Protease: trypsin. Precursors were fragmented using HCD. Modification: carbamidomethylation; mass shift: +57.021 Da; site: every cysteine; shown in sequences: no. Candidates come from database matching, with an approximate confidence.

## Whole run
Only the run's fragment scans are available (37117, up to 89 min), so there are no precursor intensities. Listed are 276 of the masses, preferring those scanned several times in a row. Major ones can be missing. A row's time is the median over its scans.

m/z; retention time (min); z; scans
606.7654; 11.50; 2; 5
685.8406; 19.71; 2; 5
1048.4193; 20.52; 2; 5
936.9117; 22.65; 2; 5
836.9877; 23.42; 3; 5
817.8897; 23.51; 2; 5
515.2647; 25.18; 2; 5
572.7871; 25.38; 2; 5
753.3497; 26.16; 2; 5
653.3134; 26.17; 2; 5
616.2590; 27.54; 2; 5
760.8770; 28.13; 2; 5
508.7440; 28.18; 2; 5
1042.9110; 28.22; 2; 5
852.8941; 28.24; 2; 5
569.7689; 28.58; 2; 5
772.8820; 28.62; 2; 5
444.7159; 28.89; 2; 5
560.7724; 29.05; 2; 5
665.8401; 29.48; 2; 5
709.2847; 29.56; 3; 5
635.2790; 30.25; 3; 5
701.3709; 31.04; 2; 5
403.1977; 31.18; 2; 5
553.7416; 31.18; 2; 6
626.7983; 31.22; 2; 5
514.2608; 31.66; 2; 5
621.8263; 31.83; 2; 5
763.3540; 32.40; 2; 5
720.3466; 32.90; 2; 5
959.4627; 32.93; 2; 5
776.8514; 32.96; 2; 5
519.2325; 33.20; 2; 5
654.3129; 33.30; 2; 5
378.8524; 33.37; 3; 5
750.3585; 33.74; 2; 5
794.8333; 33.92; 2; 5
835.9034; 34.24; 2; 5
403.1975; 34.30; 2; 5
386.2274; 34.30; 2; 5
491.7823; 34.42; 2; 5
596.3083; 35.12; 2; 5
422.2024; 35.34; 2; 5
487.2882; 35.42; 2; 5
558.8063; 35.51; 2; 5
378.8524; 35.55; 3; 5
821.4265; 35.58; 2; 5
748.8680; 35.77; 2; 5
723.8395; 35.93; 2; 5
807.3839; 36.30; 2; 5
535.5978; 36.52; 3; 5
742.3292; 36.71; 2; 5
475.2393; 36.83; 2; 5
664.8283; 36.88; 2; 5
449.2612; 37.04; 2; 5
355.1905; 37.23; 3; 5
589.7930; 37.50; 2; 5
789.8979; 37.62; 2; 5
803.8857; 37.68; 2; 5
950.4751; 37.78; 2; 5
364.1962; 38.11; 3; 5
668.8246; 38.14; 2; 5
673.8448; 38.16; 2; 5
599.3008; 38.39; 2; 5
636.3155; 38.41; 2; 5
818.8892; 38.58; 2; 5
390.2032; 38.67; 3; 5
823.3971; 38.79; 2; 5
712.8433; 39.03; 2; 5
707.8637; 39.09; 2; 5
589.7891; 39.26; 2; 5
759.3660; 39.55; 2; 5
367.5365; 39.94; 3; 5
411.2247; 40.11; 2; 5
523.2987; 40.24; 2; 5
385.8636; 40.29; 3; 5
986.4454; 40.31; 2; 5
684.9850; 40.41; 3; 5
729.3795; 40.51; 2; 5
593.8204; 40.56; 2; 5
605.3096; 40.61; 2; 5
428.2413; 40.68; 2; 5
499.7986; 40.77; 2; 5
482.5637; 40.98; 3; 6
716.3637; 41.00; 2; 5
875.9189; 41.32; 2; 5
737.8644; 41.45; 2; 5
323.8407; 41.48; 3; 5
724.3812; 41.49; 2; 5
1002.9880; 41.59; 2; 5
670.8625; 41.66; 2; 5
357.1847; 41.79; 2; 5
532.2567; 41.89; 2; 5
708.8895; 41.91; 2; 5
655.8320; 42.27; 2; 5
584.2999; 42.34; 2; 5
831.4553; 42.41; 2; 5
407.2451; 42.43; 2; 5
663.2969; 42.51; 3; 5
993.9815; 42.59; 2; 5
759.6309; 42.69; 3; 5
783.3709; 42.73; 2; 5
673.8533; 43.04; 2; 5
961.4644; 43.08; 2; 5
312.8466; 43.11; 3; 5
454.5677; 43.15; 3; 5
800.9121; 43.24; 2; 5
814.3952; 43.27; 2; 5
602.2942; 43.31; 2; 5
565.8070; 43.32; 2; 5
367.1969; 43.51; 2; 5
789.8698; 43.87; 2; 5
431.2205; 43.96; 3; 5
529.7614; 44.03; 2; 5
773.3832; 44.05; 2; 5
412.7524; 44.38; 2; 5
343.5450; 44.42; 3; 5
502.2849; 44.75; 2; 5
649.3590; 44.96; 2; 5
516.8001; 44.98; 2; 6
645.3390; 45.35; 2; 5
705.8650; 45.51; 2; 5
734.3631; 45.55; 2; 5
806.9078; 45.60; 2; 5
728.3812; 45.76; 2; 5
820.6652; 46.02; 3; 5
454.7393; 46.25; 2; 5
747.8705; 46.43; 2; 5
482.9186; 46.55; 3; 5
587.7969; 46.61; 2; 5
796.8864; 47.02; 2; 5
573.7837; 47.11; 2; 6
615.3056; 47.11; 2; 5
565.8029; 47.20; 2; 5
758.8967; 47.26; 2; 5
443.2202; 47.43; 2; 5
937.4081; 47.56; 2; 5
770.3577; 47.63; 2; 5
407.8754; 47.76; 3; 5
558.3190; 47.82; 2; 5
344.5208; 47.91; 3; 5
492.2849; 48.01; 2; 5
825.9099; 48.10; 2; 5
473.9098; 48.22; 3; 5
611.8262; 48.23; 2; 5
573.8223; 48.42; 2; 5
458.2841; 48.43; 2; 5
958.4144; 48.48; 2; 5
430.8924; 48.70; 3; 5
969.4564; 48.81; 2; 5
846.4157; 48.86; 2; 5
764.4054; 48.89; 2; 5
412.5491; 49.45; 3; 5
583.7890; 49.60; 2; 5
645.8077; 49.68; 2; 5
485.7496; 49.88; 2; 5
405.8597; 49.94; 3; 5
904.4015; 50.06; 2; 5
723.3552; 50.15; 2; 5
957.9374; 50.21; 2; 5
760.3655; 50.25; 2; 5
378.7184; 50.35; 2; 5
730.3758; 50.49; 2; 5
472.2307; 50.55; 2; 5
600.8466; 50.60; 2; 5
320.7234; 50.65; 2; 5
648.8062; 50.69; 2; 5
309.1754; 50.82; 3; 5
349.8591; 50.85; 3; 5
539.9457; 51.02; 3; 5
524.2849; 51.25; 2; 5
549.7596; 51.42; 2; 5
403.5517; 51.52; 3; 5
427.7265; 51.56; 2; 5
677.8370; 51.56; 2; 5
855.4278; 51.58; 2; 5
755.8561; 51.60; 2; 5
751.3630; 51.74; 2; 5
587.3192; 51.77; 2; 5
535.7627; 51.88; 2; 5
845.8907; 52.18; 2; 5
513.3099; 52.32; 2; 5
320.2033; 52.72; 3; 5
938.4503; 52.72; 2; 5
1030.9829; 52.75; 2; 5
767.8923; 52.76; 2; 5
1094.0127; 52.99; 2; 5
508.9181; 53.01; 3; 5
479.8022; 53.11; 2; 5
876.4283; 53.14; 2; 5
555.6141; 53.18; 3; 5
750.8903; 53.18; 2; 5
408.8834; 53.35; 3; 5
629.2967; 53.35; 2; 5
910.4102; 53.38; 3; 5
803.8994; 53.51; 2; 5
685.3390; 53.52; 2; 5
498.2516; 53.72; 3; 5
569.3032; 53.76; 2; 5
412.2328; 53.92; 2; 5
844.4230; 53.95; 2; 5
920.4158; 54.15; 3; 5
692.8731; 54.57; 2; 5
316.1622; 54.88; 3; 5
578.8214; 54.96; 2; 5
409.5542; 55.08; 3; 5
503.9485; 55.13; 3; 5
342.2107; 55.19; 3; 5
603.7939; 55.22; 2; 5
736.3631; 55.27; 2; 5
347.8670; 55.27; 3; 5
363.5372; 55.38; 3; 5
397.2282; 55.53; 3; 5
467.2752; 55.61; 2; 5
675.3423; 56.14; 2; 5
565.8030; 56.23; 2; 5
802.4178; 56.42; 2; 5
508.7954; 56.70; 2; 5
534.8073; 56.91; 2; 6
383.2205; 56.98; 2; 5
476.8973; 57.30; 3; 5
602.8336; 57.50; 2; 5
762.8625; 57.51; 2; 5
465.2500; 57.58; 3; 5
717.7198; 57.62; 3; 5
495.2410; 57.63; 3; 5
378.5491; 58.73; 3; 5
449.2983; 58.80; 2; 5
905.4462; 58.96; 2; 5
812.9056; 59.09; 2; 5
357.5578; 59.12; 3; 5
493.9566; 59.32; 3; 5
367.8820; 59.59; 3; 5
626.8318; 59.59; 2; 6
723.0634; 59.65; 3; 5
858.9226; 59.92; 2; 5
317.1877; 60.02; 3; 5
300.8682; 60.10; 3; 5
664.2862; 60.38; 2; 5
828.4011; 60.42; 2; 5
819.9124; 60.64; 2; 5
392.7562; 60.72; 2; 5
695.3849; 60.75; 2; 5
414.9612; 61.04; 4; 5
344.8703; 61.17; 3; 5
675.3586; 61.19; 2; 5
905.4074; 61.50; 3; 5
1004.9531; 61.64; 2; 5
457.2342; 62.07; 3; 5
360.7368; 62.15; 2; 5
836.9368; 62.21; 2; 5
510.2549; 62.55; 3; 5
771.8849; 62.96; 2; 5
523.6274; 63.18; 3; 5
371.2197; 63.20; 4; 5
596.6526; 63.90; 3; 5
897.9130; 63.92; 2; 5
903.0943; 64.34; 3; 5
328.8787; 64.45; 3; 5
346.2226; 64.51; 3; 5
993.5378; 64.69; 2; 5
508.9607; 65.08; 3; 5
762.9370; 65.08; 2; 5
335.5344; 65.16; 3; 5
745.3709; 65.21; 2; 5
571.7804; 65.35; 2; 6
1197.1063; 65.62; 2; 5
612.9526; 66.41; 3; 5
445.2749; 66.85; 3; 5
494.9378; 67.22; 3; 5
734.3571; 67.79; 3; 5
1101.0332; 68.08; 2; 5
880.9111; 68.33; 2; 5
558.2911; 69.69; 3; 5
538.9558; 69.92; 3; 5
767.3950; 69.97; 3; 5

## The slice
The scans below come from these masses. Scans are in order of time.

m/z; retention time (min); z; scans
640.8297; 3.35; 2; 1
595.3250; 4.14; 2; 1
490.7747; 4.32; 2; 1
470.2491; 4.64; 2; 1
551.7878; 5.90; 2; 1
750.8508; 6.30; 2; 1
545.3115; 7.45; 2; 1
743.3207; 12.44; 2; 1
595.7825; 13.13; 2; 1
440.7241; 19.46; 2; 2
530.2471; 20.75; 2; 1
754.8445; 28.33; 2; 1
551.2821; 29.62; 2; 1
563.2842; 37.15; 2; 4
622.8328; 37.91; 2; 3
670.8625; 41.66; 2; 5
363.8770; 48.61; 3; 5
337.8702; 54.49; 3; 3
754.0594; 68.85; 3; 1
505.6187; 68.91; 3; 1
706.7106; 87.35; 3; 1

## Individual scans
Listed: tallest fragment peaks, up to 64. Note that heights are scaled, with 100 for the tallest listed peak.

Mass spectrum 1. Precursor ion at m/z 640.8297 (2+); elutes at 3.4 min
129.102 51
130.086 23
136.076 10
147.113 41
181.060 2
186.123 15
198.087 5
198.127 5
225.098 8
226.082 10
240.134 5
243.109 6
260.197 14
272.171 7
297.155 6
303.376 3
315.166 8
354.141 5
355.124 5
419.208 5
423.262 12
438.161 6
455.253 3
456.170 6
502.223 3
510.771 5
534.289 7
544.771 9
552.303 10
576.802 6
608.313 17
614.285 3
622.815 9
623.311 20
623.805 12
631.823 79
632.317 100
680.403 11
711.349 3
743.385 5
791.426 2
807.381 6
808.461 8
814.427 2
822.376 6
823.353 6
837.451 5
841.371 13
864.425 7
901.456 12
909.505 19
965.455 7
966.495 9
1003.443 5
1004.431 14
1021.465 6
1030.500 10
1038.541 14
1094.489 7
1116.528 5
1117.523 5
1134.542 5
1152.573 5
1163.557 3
Proposed sequence: QNETQKEYIK
Match confidence: 0.99
Interpreted peaks: precursor-NH3++ = 632.317, precursor-H2O++ = 631.823, y1-H2O = 129.102, y1 = 147.113, y1-NH3 = 130.086, y7 = 909.505, y2 = 260.197, y8 = 1038.541, b8-NH3 = 1004.431, b7-NH3 = 841.371, y3 = 423.262, y5 = 680.403, y4 = 552.303, b2-NH3 = 226.082, immonium Y = 136.076, y6 = 808.461, b2-H2O = 225.098, y4-H2O = 534.289, b2 = 243.109, b8 = 1021.465, b4-NH3 = 456.170, y9++ = 576.802, b9-NH3 = 1117.523, b8-H2O = 1003.443, b9-H2O = 1116.528, b3-H2O = 354.141, y9 = 1152.573, y8-H2O++ = 510.771, b9 = 1134.542, b3-NH3 = 355.124, y7++ = 455.253, b8-H2O++ = 502.223, b6-H2O = 711.349, y6-NH3 = 791.426

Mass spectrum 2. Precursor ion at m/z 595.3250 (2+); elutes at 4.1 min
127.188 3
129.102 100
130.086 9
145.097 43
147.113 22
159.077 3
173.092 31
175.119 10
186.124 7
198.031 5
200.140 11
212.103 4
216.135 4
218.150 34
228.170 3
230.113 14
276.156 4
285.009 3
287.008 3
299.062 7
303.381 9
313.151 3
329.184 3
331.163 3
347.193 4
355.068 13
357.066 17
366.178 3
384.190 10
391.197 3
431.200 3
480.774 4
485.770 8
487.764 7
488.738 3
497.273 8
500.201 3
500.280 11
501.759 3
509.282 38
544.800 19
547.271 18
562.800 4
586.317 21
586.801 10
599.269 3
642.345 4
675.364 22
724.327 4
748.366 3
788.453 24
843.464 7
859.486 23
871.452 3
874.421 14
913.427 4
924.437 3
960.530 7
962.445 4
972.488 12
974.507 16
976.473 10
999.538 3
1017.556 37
Proposed sequence: TAGTALKAEEAK
Match confidence: 0.99
Interpreted peaks: y1-H2O = 129.102, a2 = 145.097, y10++ = 509.282, y10 = 1017.556, y2 = 218.150, b2 = 173.092, y7 = 788.453, y8 = 859.486, y1 = 147.113, y6 = 675.364, precursor-H2O++ = 586.317, y11++ = 544.800, y5 = 547.271, b3 = 230.113, b10 = 972.488, y2-H2O = 200.140, y10-H2O++ = 500.280, b5-H2O = 384.190, y1-NH3 = 130.086, b6-H2O = 497.273, b9 = 843.464, y9 = 960.530, y3 = 347.193, b3-H2O = 212.103, y9++ = 480.774, b4-H2O = 313.151, b4 = 331.163, y3-H2O = 329.184, y10-H2O = 999.538, int. GT = 159.077

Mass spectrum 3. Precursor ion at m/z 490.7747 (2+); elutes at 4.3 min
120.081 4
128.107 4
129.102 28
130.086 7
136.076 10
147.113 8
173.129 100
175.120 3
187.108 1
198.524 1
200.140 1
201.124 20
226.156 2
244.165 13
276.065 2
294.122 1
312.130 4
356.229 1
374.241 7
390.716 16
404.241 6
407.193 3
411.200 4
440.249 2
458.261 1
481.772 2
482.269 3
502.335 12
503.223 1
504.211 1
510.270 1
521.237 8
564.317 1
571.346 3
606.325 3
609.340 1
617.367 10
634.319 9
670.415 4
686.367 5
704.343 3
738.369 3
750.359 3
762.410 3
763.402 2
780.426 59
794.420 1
Proposed sequence: TVYDKNIK
Match confidence: 0.95
Interpreted peaks: a2 = 173.129, y6 = 780.426, y1-H2O = 129.102, b2 = 201.124, y6++ = 390.716, y4 = 502.335, y5 = 617.367, immonium Y = 136.076, int. YDKN = 521.237, y1 = 147.113, y3 = 374.241, y1-NH3 = 130.086, y6-H2O = 762.410, int. YDK = 407.193, y6-NH3 = 763.402, precursor-H2O++ = 481.772, y7++ = 440.249, y3-H2O = 356.229

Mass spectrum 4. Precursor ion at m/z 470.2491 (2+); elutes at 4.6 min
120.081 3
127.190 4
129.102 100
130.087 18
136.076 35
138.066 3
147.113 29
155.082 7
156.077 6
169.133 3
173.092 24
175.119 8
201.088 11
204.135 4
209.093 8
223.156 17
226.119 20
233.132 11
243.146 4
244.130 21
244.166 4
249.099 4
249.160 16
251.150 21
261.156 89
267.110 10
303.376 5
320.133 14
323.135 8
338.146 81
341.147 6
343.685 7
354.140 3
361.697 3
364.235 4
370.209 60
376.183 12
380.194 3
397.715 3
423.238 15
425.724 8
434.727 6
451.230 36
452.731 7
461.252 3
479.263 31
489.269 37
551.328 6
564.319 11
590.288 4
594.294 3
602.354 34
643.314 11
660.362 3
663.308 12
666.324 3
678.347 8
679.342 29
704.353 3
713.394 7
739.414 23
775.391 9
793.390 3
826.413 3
Proposed sequence: AEHILDNK
Match confidence: 0.99
Interpreted peaks: y1-H2O = 129.102, y2 = 261.156, b3 = 338.146, y6++ = 370.209, y4 = 489.269, b4 = 451.230, y5 = 602.354, int. HILD = 479.263, b6 = 679.342, y1 = 147.113, a2 = 173.092, y6 = 739.414, int. HI = 251.150, y2-NH3 = 244.130, b4++ = 226.119, y1-NH3 = 130.087, int. HI-CO = 223.156, a4 = 423.238, b3-H2O = 320.133, y3 = 376.183, b5 = 564.319, b2 = 201.088, int. EH = 267.110, y7-H2O++ = 425.724, y7++ = 434.727, int. EH-H2O = 249.099, int. HIL = 364.235, y2-H2O = 243.146, b7 = 793.390, y6-NH3++ = 361.697, int. EHI = 380.194

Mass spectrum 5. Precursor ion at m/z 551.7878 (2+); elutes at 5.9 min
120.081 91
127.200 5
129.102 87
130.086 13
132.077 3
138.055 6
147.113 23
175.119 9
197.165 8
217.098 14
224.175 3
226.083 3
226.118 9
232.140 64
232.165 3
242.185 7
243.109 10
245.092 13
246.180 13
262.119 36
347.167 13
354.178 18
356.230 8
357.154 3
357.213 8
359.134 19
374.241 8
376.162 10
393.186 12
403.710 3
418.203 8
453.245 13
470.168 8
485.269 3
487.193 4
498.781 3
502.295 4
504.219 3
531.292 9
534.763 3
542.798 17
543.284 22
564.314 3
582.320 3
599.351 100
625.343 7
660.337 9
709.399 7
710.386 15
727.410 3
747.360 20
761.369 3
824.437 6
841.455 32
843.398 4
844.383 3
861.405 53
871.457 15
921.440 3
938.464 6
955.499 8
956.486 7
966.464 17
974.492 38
Proposed sequence: FNNQPQQVK
Match confidence: 0.99
Interpreted peaks: y5 = 599.351, immonium F = 120.081, y1-H2O = 129.102, b2 = 262.119, y7 = 841.455, y1 = 147.113, b3-NH3 = 359.134, int. QPQ = 354.178, y6-NH3 = 710.386, y1-NH3 = 130.086, int. PQQV = 453.245, y2 = 246.180, b2-NH3 = 245.092, b3 = 376.162, int. NQ = 243.109, int. QP = 226.118, y8 = 955.499, y3-H2O = 356.230, y3-NH3 = 357.213, y3 = 374.241, b8-H2O = 938.464, y7-NH3 = 824.437, y4 = 502.295, b4-NH3 = 487.193, b4 = 504.219, y4-NH3 = 485.269, y6 = 727.410, y5-NH3 = 582.320, int. NNQ = 357.154

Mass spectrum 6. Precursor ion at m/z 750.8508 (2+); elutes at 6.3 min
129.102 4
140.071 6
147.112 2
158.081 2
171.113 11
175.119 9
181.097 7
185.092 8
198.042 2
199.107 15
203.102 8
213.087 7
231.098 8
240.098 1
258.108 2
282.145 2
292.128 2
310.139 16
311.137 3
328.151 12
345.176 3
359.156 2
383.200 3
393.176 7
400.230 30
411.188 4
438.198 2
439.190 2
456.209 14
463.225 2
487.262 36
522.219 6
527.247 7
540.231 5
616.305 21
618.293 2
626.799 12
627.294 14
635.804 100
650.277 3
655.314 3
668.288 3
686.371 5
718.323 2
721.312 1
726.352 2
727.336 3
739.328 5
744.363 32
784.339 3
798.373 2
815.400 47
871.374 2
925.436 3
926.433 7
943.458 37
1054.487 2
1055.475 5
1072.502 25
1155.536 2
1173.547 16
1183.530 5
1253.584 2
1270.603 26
Proposed sequence: ETPTEQAQESPQR
Match confidence: 0.99
Interpreted peaks: y11++ = 635.804, y7 = 815.400, y8 = 943.458, y4 = 487.262, y6 = 744.363, y3 = 400.230, y11 = 1270.603, y9 = 1072.502, y5 = 616.305, y10 = 1173.547, b3-H2O = 310.139, int. TP = 199.107, y11-NH3++ = 627.294, int. PTEQ = 456.209, y11-H2O++ = 626.799, b3 = 328.151, int. TP-CO = 171.113, y1 = 175.119, a2 = 203.102, int. SP = 185.092, b2 = 231.098, int. TP-H2O = 181.097, y8-NH3 = 926.433, b2-H2O = 213.087, int. PTEQA = 527.247, b5-H2O = 540.231, y9-NH3 = 1055.475, b7-H2O = 739.328, b4-H2O = 411.188, y6-NH3 = 727.336, b6-H2O = 668.288, y3-NH3 = 383.200, y10-H2O = 1155.536, y7-NH3 = 798.373, y9-H2O = 1054.487, y11-NH3 = 1253.584, y6-H2O = 726.352, int. TEQ = 359.156, y8-H2O++ = 463.225, int. EQ = 258.108, int. EQ-H2O = 240.098

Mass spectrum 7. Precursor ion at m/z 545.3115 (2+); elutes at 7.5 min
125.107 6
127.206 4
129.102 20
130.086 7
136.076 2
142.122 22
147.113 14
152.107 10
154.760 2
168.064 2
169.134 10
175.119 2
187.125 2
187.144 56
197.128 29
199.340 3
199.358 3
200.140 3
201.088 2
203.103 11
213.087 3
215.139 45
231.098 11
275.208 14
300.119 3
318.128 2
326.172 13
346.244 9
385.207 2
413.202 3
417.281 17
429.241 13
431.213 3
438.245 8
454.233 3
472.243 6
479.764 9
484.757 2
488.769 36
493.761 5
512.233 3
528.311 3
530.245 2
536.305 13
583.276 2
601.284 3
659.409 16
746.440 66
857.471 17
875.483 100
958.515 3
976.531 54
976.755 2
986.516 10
Proposed sequence: LTESLEAAKK
Match confidence: 0.99
Interpreted peaks: y8 = 875.483, y7 = 746.440, a2 = 187.144, y9 = 976.531, b2 = 215.139, y9++ = 488.769, b2-H2O = 197.128, y1-H2O = 129.102, y8-H2O = 857.471, y4 = 417.281, y6 = 659.409, y1 = 147.113, y2 = 275.208, y8-H2O++ = 429.241, b3-H2O = 326.172, precursor-H2O++ = 536.305, int. TE-CO = 203.103, int. TE = 231.098, y3 = 346.244, y9-H2O++ = 479.764, y8++ = 438.245, y1-NH3 = 130.086, b4-H2O = 413.202, b4 = 431.213, int. TES-H2O = 300.119, y5-H2O = 528.311, int. AK = 200.140, y9-H2O = 958.515, int. TE-H2O = 213.087, int. TES = 318.128, int. EA = 201.088, int. LEAA = 385.207

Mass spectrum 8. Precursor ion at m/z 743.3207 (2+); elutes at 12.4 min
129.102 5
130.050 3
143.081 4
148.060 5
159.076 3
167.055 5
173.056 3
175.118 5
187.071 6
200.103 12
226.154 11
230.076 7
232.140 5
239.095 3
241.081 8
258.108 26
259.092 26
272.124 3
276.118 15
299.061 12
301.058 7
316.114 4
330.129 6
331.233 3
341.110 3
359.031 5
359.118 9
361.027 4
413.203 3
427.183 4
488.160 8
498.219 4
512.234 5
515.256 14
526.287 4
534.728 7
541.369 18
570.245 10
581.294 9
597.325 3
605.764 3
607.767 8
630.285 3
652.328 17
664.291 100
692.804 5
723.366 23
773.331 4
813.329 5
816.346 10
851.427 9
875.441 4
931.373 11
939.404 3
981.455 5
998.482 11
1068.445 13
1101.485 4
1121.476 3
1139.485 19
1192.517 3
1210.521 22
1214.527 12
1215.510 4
Proposed sequence: DGGEEPKPEEAAQE
Match confidence: 0.99
Interpreted peaks: y2-H2O = 258.108, y2-NH3 = 259.092, b12 = 1210.521, b11 = 1139.485, int. PKPEEA = 652.328, y2 = 276.118, b10 = 1068.445, y9 = 998.482, b11++ = 570.245, b4 = 359.118, int. PKPEE = 581.294, b5 = 488.160, b3 = 230.076, b10++ = 534.728, y3-NH3 = 330.129, y1 = 148.060, y9-NH3 = 981.455, y7 = 773.331, int. PEEAA = 498.219, int. GEE = 316.114, int. PEEA = 427.183, b12-H2O = 1192.517, b2 = 173.056, b9 = 939.404, y1-H2O = 130.050, int. EAA = 272.124, b12++ = 605.764, b11-H2O = 1121.476, b4-H2O = 341.110

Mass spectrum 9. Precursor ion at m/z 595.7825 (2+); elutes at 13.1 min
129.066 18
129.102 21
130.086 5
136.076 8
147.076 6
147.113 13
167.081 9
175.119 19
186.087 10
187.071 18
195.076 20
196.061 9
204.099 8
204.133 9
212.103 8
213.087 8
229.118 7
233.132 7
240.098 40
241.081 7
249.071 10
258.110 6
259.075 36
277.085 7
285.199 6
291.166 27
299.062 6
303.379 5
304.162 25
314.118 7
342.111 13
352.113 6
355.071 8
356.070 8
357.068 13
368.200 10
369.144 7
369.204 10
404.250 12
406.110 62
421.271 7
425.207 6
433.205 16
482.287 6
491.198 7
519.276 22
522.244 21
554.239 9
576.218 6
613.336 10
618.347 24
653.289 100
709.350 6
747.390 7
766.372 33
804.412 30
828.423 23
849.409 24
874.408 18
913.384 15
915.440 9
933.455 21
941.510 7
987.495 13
Proposed sequence: EQEGEVDISGK
Match confidence: 0.99
Interpreted peaks: b2-H2O = 240.098, y8 = 804.412, y3 = 291.166, y6 = 618.347, y5 = 519.276, y9 = 933.455, y1-H2O = 129.102, y1 = 147.113, y4 = 404.250, y9-H2O = 915.440, y2 = 204.133, b2-NH3 = 241.081, b3-H2O = 369.144, y7 = 747.390, b2 = 258.110, y1-NH3 = 130.086

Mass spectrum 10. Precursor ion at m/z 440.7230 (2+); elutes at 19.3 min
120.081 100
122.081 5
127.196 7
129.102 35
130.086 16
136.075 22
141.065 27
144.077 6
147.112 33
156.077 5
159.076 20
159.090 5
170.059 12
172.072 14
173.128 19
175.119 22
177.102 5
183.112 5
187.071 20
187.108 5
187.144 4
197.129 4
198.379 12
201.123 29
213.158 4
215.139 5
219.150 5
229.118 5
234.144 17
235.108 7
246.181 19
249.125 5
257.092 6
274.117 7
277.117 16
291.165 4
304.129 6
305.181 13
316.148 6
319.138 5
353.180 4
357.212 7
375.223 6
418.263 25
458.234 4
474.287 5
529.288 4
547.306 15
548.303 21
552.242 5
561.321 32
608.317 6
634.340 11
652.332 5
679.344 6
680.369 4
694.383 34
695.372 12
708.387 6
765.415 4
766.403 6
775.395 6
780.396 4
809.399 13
Proposed sequence: ADFEIASK
Match confidence: 0.98
Interpreted peaks: immonium F = 120.081, y1-H2O = 129.102, y1 = 147.112, y4-NH3++ = 201.123, y4 = 418.263, a2 = 159.076, b2 = 187.071, y2 = 234.144, int. FE = 277.117, y1-NH3 = 130.086, y5 = 547.306, y3 = 305.181, y7 = 809.399, int. FE-CO = 249.125

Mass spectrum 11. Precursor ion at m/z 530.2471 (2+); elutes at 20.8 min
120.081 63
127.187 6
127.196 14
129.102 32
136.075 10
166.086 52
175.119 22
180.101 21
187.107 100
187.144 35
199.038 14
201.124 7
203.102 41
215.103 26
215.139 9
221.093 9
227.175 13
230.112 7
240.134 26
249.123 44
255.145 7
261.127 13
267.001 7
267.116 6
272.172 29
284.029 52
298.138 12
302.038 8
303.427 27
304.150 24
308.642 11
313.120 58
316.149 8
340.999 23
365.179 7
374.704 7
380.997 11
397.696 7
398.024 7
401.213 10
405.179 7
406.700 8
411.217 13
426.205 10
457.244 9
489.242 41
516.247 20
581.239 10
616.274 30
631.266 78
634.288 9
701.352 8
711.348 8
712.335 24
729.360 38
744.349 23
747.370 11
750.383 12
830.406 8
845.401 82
Proposed sequence: DVTIDDEPR
Match confidence: 0.90
Interpreted peaks: a2 = 187.107, y7 = 845.401, y5 = 631.266, y2 = 272.172, b2 = 215.103, y6 = 744.349, y1 = 175.119, y4 = 516.247, b4-H2O = 411.217, b3-H2O = 298.138, y3 = 401.213, b3 = 316.149, y2-NH3 = 255.145

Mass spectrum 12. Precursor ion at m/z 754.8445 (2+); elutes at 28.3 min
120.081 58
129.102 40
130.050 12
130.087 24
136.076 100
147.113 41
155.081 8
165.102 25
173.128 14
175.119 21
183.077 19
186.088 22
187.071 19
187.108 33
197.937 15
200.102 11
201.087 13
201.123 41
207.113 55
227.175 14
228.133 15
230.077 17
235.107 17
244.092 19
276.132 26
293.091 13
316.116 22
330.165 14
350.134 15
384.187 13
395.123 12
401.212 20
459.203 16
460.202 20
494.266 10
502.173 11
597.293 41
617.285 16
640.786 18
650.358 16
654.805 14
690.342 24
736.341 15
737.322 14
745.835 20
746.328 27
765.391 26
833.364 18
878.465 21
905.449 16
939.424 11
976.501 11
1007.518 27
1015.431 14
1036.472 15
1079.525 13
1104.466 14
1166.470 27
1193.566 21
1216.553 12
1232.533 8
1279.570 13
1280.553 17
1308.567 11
Proposed sequence: [Acetyl]-SADGEEIDRPSYK
Match confidence: 0.99
Interpreted peaks: immonium Y = 136.076, y1 = 147.113, y10++ = 597.293, y1-H2O = 129.102, y8 = 1007.518, precursor-NH3++ = 746.328, y6 = 765.391, y1-NH3 = 130.087, b3 = 316.116, y7 = 878.465, y10 = 1193.566, precursor-H2O++ = 745.835, int. ADG = 244.092, b2-H2O = 183.077, y5 = 650.358, b9 = 1015.431, y11++ = 654.805, b2 = 201.087, b1 = 130.050, b5 = 502.173, y4 = 494.266

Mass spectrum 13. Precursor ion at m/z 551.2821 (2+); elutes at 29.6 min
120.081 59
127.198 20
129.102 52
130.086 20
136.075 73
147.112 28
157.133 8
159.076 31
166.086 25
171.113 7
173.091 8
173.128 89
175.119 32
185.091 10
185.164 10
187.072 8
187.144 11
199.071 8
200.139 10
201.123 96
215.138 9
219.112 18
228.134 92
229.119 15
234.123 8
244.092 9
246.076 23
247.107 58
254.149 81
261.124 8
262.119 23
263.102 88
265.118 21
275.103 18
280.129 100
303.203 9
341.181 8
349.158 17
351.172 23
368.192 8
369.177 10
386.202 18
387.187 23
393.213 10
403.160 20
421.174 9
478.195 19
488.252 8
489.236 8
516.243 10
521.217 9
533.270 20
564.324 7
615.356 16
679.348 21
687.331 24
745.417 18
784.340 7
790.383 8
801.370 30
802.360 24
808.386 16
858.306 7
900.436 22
Proposed sequence: no reliable match

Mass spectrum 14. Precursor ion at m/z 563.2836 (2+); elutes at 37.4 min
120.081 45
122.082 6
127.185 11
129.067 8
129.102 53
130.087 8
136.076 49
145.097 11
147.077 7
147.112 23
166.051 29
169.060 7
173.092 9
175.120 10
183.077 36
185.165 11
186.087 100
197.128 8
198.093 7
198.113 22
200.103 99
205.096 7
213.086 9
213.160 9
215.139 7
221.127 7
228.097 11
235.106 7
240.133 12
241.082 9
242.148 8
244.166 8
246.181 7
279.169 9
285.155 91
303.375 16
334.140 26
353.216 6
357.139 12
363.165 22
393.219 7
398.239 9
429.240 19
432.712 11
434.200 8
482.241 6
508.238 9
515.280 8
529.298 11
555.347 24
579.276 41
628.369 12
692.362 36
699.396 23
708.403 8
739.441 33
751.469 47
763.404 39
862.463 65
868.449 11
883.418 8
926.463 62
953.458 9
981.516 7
Proposed sequence: AQYAIADM[Oxidation]VK
Match confidence: 0.99
Interpreted peaks: b2 = 200.103, y8-CH4SO = 862.463, y8 = 926.463, y1-H2O = 129.102, immonium Y = 136.076, y5 = 579.276, y7 = 763.404, y6 = 692.362, b2-NH3 = 183.077, y1 = 147.112, b3 = 363.165, y6-CH4SO = 628.369, y4 = 508.238, y1-NH3 = 130.087, y5-CH4SO = 515.280, b4 = 434.200, y2 = 246.181, y3 = 393.219

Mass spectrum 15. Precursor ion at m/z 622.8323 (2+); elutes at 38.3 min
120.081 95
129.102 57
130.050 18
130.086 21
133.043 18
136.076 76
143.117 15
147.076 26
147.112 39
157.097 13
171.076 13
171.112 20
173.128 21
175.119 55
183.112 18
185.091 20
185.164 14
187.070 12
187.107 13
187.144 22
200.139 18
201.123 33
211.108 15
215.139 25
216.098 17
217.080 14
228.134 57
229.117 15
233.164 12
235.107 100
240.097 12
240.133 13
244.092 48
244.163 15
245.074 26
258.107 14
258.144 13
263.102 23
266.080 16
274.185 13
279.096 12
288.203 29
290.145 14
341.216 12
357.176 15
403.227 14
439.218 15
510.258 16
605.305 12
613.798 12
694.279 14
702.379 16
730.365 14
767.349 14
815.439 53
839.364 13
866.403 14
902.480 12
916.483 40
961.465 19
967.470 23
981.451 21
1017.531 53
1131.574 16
Proposed sequence: INTTGNQLIDR
Match confidence: 0.99
Interpreted peaks: b2 = 228.134, y1 = 175.119, y9 = 1017.531, y7 = 815.439, y8 = 916.483, a2 = 200.139, y10 = 1131.574, b2-NH3 = 211.108, y3 = 403.227, y2 = 290.145

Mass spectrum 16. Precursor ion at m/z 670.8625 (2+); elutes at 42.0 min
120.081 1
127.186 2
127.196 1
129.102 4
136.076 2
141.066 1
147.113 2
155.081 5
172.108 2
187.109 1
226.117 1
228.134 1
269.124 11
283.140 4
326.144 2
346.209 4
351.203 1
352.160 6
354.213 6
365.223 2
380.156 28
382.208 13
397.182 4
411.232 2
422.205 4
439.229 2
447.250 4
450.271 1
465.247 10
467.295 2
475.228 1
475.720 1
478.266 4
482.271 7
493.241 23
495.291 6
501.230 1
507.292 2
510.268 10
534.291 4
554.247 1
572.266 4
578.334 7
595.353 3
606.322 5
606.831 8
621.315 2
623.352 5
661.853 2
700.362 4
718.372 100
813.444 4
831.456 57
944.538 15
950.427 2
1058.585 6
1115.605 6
Proposed sequence: AGPGNIIPSSTGAAK
Match confidence: 0.99
Interpreted peaks: y8 = 718.372, y9 = 831.456, b5-NH3 = 380.156, b6-NH3 = 493.241, y10 = 944.538, int. PGNI = 382.208, int. PGN = 269.124, b6 = 510.268, y13++ = 606.831, a6 = 482.271, y11 = 1058.585, int. PGNII = 495.291, y12 = 1115.605, int. GP = 155.081, b7 = 623.352, b7-NH3 = 606.322, y8-H2O = 700.362, y9-H2O = 813.444, y4 = 346.209, b4 = 283.140, y5 = 447.250, y1-H2O = 129.102, b5 = 397.182, y6 = 534.291, a7 = 595.353, int. GPGN = 326.144, y7 = 621.315, y1 = 147.113, precursor-H2O++ = 661.853, int. NI = 228.134, b3 = 226.117, int. PSSTGA = 501.230

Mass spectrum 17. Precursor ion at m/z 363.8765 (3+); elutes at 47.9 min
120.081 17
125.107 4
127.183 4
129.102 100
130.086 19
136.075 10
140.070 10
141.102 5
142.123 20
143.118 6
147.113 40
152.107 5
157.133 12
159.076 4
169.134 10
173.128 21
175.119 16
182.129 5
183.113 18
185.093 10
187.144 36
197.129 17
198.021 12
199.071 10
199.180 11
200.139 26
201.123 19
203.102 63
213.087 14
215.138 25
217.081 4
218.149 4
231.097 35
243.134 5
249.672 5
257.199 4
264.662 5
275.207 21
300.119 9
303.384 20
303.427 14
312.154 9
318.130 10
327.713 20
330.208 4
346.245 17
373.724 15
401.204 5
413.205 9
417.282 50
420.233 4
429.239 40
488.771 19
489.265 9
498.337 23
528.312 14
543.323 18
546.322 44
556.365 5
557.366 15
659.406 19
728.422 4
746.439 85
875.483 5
Same neutral mass as scan 7, at another charge, but 40 min later. Recurring here: that scan's y1, y2, y3, y4, y6, y7, y8 and y9++.
Proposed sequence: LTESLEAAKK
Match confidence: 0.99
Interpreted peaks: y1-H2O = 129.102, y7 = 746.439, int. TE-CO = 203.102, y4 = 417.282, y5 = 546.322, y1 = 147.113, y8-H2O++ = 429.239, a2 = 187.144, int. TE = 231.097, int. AK = 200.139, b2 = 215.138, int. SL-CO = 173.128, y2 = 275.207, y6 = 659.406, y9++ = 488.771, int. SL = 201.123, y1-NH3 = 130.086, int. SL-H2O = 183.113, y3 = 346.245, b2-H2O = 197.129, y7++ = 373.724, y5-H2O = 528.312, int. TE-H2O = 213.087, int. ES-H2O = 199.071, int. TES = 318.130, b4-H2O = 413.205, int. TES-H2O = 300.119, int. SLEA = 401.204, int. LE = 243.134, y5-H2O++ = 264.662, y8 = 875.483, int. ES = 217.081, y2-H2O = 257.199, y6++ = 330.208, y7-H2O = 728.422

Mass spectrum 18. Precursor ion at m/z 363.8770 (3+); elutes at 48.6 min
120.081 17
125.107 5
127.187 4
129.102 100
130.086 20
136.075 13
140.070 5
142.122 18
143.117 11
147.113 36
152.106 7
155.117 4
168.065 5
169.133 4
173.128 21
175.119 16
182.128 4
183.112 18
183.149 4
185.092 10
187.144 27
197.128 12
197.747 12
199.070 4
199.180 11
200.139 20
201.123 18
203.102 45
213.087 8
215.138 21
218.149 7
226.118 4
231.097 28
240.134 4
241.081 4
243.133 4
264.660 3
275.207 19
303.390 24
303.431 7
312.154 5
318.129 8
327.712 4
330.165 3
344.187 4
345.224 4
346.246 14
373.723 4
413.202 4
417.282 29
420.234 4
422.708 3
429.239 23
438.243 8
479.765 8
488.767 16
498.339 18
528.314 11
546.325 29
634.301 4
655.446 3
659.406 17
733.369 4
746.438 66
Same neutral mass as scan 7, in a different charge state, but 41 min later. Recurring here: that scan's y1, y2, y3, y4, y6, y7, y8++ and y9++.
Proposed sequence: LTESLEAAKK
Match confidence: 0.99
Interpreted peaks: y1-H2O = 129.102, y7 = 746.438, int. TE-CO = 203.102, y1 = 147.113, y5 = 546.325, y4 = 417.282, int. TE = 231.097, a2 = 187.144, y8-H2O++ = 429.239, int. SL-CO = 173.128, b2 = 215.138, int. AK = 200.139, y1-NH3 = 130.086, y2 = 275.207, int. SL-H2O = 183.112, int. SL = 201.123, y6 = 659.406, y9++ = 488.767, y3 = 346.246, b2-H2O = 197.128, y5-H2O = 528.314, y8++ = 438.243, int. TE-H2O = 213.087, int. TES = 318.129, y9-H2O++ = 479.765, int. ESL-H2O = 312.154, int. LE = 243.133, y7++ = 373.723, b4-H2O = 413.202, y5-H2O++ = 264.660, int. ESL = 330.165

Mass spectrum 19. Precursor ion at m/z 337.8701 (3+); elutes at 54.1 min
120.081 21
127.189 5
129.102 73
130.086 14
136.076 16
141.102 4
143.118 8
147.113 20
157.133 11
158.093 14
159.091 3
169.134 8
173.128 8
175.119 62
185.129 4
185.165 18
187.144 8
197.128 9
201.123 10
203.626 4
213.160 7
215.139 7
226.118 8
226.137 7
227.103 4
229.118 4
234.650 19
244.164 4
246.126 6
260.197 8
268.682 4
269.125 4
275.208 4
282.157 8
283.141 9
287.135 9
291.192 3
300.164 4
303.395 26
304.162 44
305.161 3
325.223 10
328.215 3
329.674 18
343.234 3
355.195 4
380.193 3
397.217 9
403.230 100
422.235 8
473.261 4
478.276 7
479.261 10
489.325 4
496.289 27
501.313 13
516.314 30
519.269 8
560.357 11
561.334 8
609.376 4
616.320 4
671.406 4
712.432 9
Proposed sequence: GNKPVLVER
Match confidence: 0.99
Interpreted peaks: y3 = 403.230, y1 = 175.119, y2 = 304.162, y4 = 516.314, b5 = 496.289, int. VL-CO = 185.165, y1-NH3 = 158.093, b5-NH3 = 479.261, int. KPV = 325.223, int. VE-CO = 201.123, y6 = 712.432, int. PV = 197.128, b3-NH3 = 283.141, y2-NH3 = 287.135, b4 = 397.217, b3-H2O = 282.157, int. PV-CO = 169.134, int. VL = 213.160, b5-H2O = 478.276, int. VE = 229.118, b3 = 300.164, b6 = 609.376, b4-NH3 = 380.193

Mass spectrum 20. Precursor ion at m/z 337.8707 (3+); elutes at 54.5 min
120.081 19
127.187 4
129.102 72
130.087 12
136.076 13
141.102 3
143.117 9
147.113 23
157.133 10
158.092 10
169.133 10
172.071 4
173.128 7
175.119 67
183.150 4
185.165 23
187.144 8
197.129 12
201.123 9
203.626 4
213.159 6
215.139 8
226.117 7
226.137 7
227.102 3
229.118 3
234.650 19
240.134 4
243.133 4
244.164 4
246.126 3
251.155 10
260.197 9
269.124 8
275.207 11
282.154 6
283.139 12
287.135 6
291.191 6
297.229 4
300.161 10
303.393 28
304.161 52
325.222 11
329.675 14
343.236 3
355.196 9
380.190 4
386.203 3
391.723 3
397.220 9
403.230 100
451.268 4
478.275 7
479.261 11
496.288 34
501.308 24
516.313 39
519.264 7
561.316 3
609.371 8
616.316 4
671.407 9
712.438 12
Same precursor as scan 19 and at about the same time. Recurring here: scan 19's b4, b5, b6, y1, y2, y3, y4 and y6.
Proposed sequence: GNKPVLVER
Match confidence: 0.99
Interpreted peaks: y3 = 403.230, y1 = 175.119, y2 = 304.161, y4 = 516.313, b5 = 496.288, int. VL-CO = 185.165, int. PV = 197.129, b3-NH3 = 283.139, y6 = 712.438, int. KPV = 325.222, b5-NH3 = 479.261, int. PV-CO = 169.133, y1-NH3 = 158.092, int. VE-CO = 201.123, b4 = 397.220, b6 = 609.371, b5-H2O = 478.275, int. VL = 213.159, y2-NH3 = 287.135, b3-H2O = 282.154, b4-NH3 = 380.190, b2 = 172.071, b5-NH3++ = 240.134, int. VE = 229.118, y3-NH3 = 386.203

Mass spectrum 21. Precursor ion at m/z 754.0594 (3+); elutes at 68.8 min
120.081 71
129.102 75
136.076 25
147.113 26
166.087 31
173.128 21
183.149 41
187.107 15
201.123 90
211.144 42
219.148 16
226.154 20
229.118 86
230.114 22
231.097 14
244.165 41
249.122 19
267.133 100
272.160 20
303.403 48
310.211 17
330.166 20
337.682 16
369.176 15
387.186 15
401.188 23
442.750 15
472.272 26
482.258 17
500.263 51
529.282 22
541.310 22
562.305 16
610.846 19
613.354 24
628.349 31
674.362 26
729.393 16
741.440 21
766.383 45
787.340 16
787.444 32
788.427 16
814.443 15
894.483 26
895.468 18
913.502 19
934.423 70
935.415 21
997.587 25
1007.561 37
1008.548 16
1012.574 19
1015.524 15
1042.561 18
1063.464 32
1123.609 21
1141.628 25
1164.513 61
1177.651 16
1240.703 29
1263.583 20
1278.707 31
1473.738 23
Proposed sequence: FVKGNQLPLVTEFNDENAPK
Match confidence: 0.90
Interpreted peaks: y1-H2O = 129.102, immonium F = 120.081, y8 = 934.423, y10 = 1164.513, y2 = 244.165, y9 = 1063.464, b7 = 787.444, b6 = 674.362, y1 = 147.113, b9 = 997.587, b5-NH3 = 529.282, int. VTE = 330.166, y11 = 1263.583, y2-H2O = 226.154, int. PLV = 310.211, a2 = 219.148, b6++ = 337.682, b8++ = 442.750

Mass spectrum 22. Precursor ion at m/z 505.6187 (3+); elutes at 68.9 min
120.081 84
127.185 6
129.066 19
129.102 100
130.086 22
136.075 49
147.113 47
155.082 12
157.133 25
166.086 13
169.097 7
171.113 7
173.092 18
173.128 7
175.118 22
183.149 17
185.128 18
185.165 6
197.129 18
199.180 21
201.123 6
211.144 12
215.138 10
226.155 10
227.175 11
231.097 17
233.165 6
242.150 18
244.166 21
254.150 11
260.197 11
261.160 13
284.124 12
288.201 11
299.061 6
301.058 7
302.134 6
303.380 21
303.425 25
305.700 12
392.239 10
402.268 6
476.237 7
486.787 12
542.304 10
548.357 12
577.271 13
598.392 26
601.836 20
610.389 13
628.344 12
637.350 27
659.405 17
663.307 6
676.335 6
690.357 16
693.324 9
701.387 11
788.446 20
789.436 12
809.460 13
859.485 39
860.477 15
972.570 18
Proposed sequence: GALATELAEAAELKK
Match confidence: 0.99
Interpreted peaks: y1-H2O = 129.102, y1 = 147.113, y8 = 859.485, y12++ = 637.350, y1-NH3 = 130.086, y7 = 788.446, y11++ = 601.836, b2 = 129.066, y9 = 972.570, b3 = 242.150, y6 = 659.405, y9++ = 486.787, int. ATE-H2O = 284.124, y12-H2O++ = 628.344, y10-H2O++ = 542.304, int. ATE = 302.134

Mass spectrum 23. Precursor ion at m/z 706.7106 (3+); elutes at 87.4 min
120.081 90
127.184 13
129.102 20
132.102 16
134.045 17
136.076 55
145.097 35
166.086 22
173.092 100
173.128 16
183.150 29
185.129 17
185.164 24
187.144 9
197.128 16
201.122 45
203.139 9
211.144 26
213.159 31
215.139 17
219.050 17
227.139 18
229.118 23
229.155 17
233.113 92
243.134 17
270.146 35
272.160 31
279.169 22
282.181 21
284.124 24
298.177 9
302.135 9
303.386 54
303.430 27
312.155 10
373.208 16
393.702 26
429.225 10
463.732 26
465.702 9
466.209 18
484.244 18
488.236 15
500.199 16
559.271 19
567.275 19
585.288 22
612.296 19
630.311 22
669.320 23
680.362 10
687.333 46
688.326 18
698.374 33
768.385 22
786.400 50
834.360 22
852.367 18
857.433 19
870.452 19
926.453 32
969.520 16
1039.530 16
Proposed sequence: TAVTDAAGVASLLTTAETVIVD
Match confidence: 0.99
Interpreted peaks: b2 = 173.092, y2 = 233.113, b9 = 786.400, b8 = 687.333, a2 = 145.097, b11-H2O = 926.453, b3 = 272.160, int. TAE-H2O = 284.124, b8-H2O = 669.320, b7 = 630.311, b9-H2O = 768.385, b7-H2O = 612.296, b6 = 559.271, b10 = 857.433, y1 = 134.045, b4 = 373.208, b5 = 488.236, int. TAE = 302.135

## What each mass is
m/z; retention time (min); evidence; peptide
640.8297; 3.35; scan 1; QNETQKEYIK
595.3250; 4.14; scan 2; TAGTALKAEEAK
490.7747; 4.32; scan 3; TVYDKNIK
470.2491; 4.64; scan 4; AEHILDNK
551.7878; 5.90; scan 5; FNNQPQQVK
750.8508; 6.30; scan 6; ETPTEQAQESPQR
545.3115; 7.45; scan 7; LTESLEAAKK
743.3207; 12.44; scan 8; DGGEEPKPEEAAQE
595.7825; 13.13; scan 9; EQEGEVDISGK
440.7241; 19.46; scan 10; ADFEIASK
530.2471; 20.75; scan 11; DVTIDDEPR
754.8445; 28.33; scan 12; [Acetyl]-SADGEEIDRPSYK
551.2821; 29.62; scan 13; unlabelled
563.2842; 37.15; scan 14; AQYAIADM[Oxidation]VK
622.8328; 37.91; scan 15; INTTGNQLIDR
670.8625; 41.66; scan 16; AGPGNIIPSSTGAAK
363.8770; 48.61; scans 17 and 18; LTESLEAAKK
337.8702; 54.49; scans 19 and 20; GNKPVLVER
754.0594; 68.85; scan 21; FVKGNQLPLVTEFNDENAPK
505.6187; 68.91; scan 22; GALATELAEAAELKK
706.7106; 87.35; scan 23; TAVTDAAGVASLLTTAETVIVD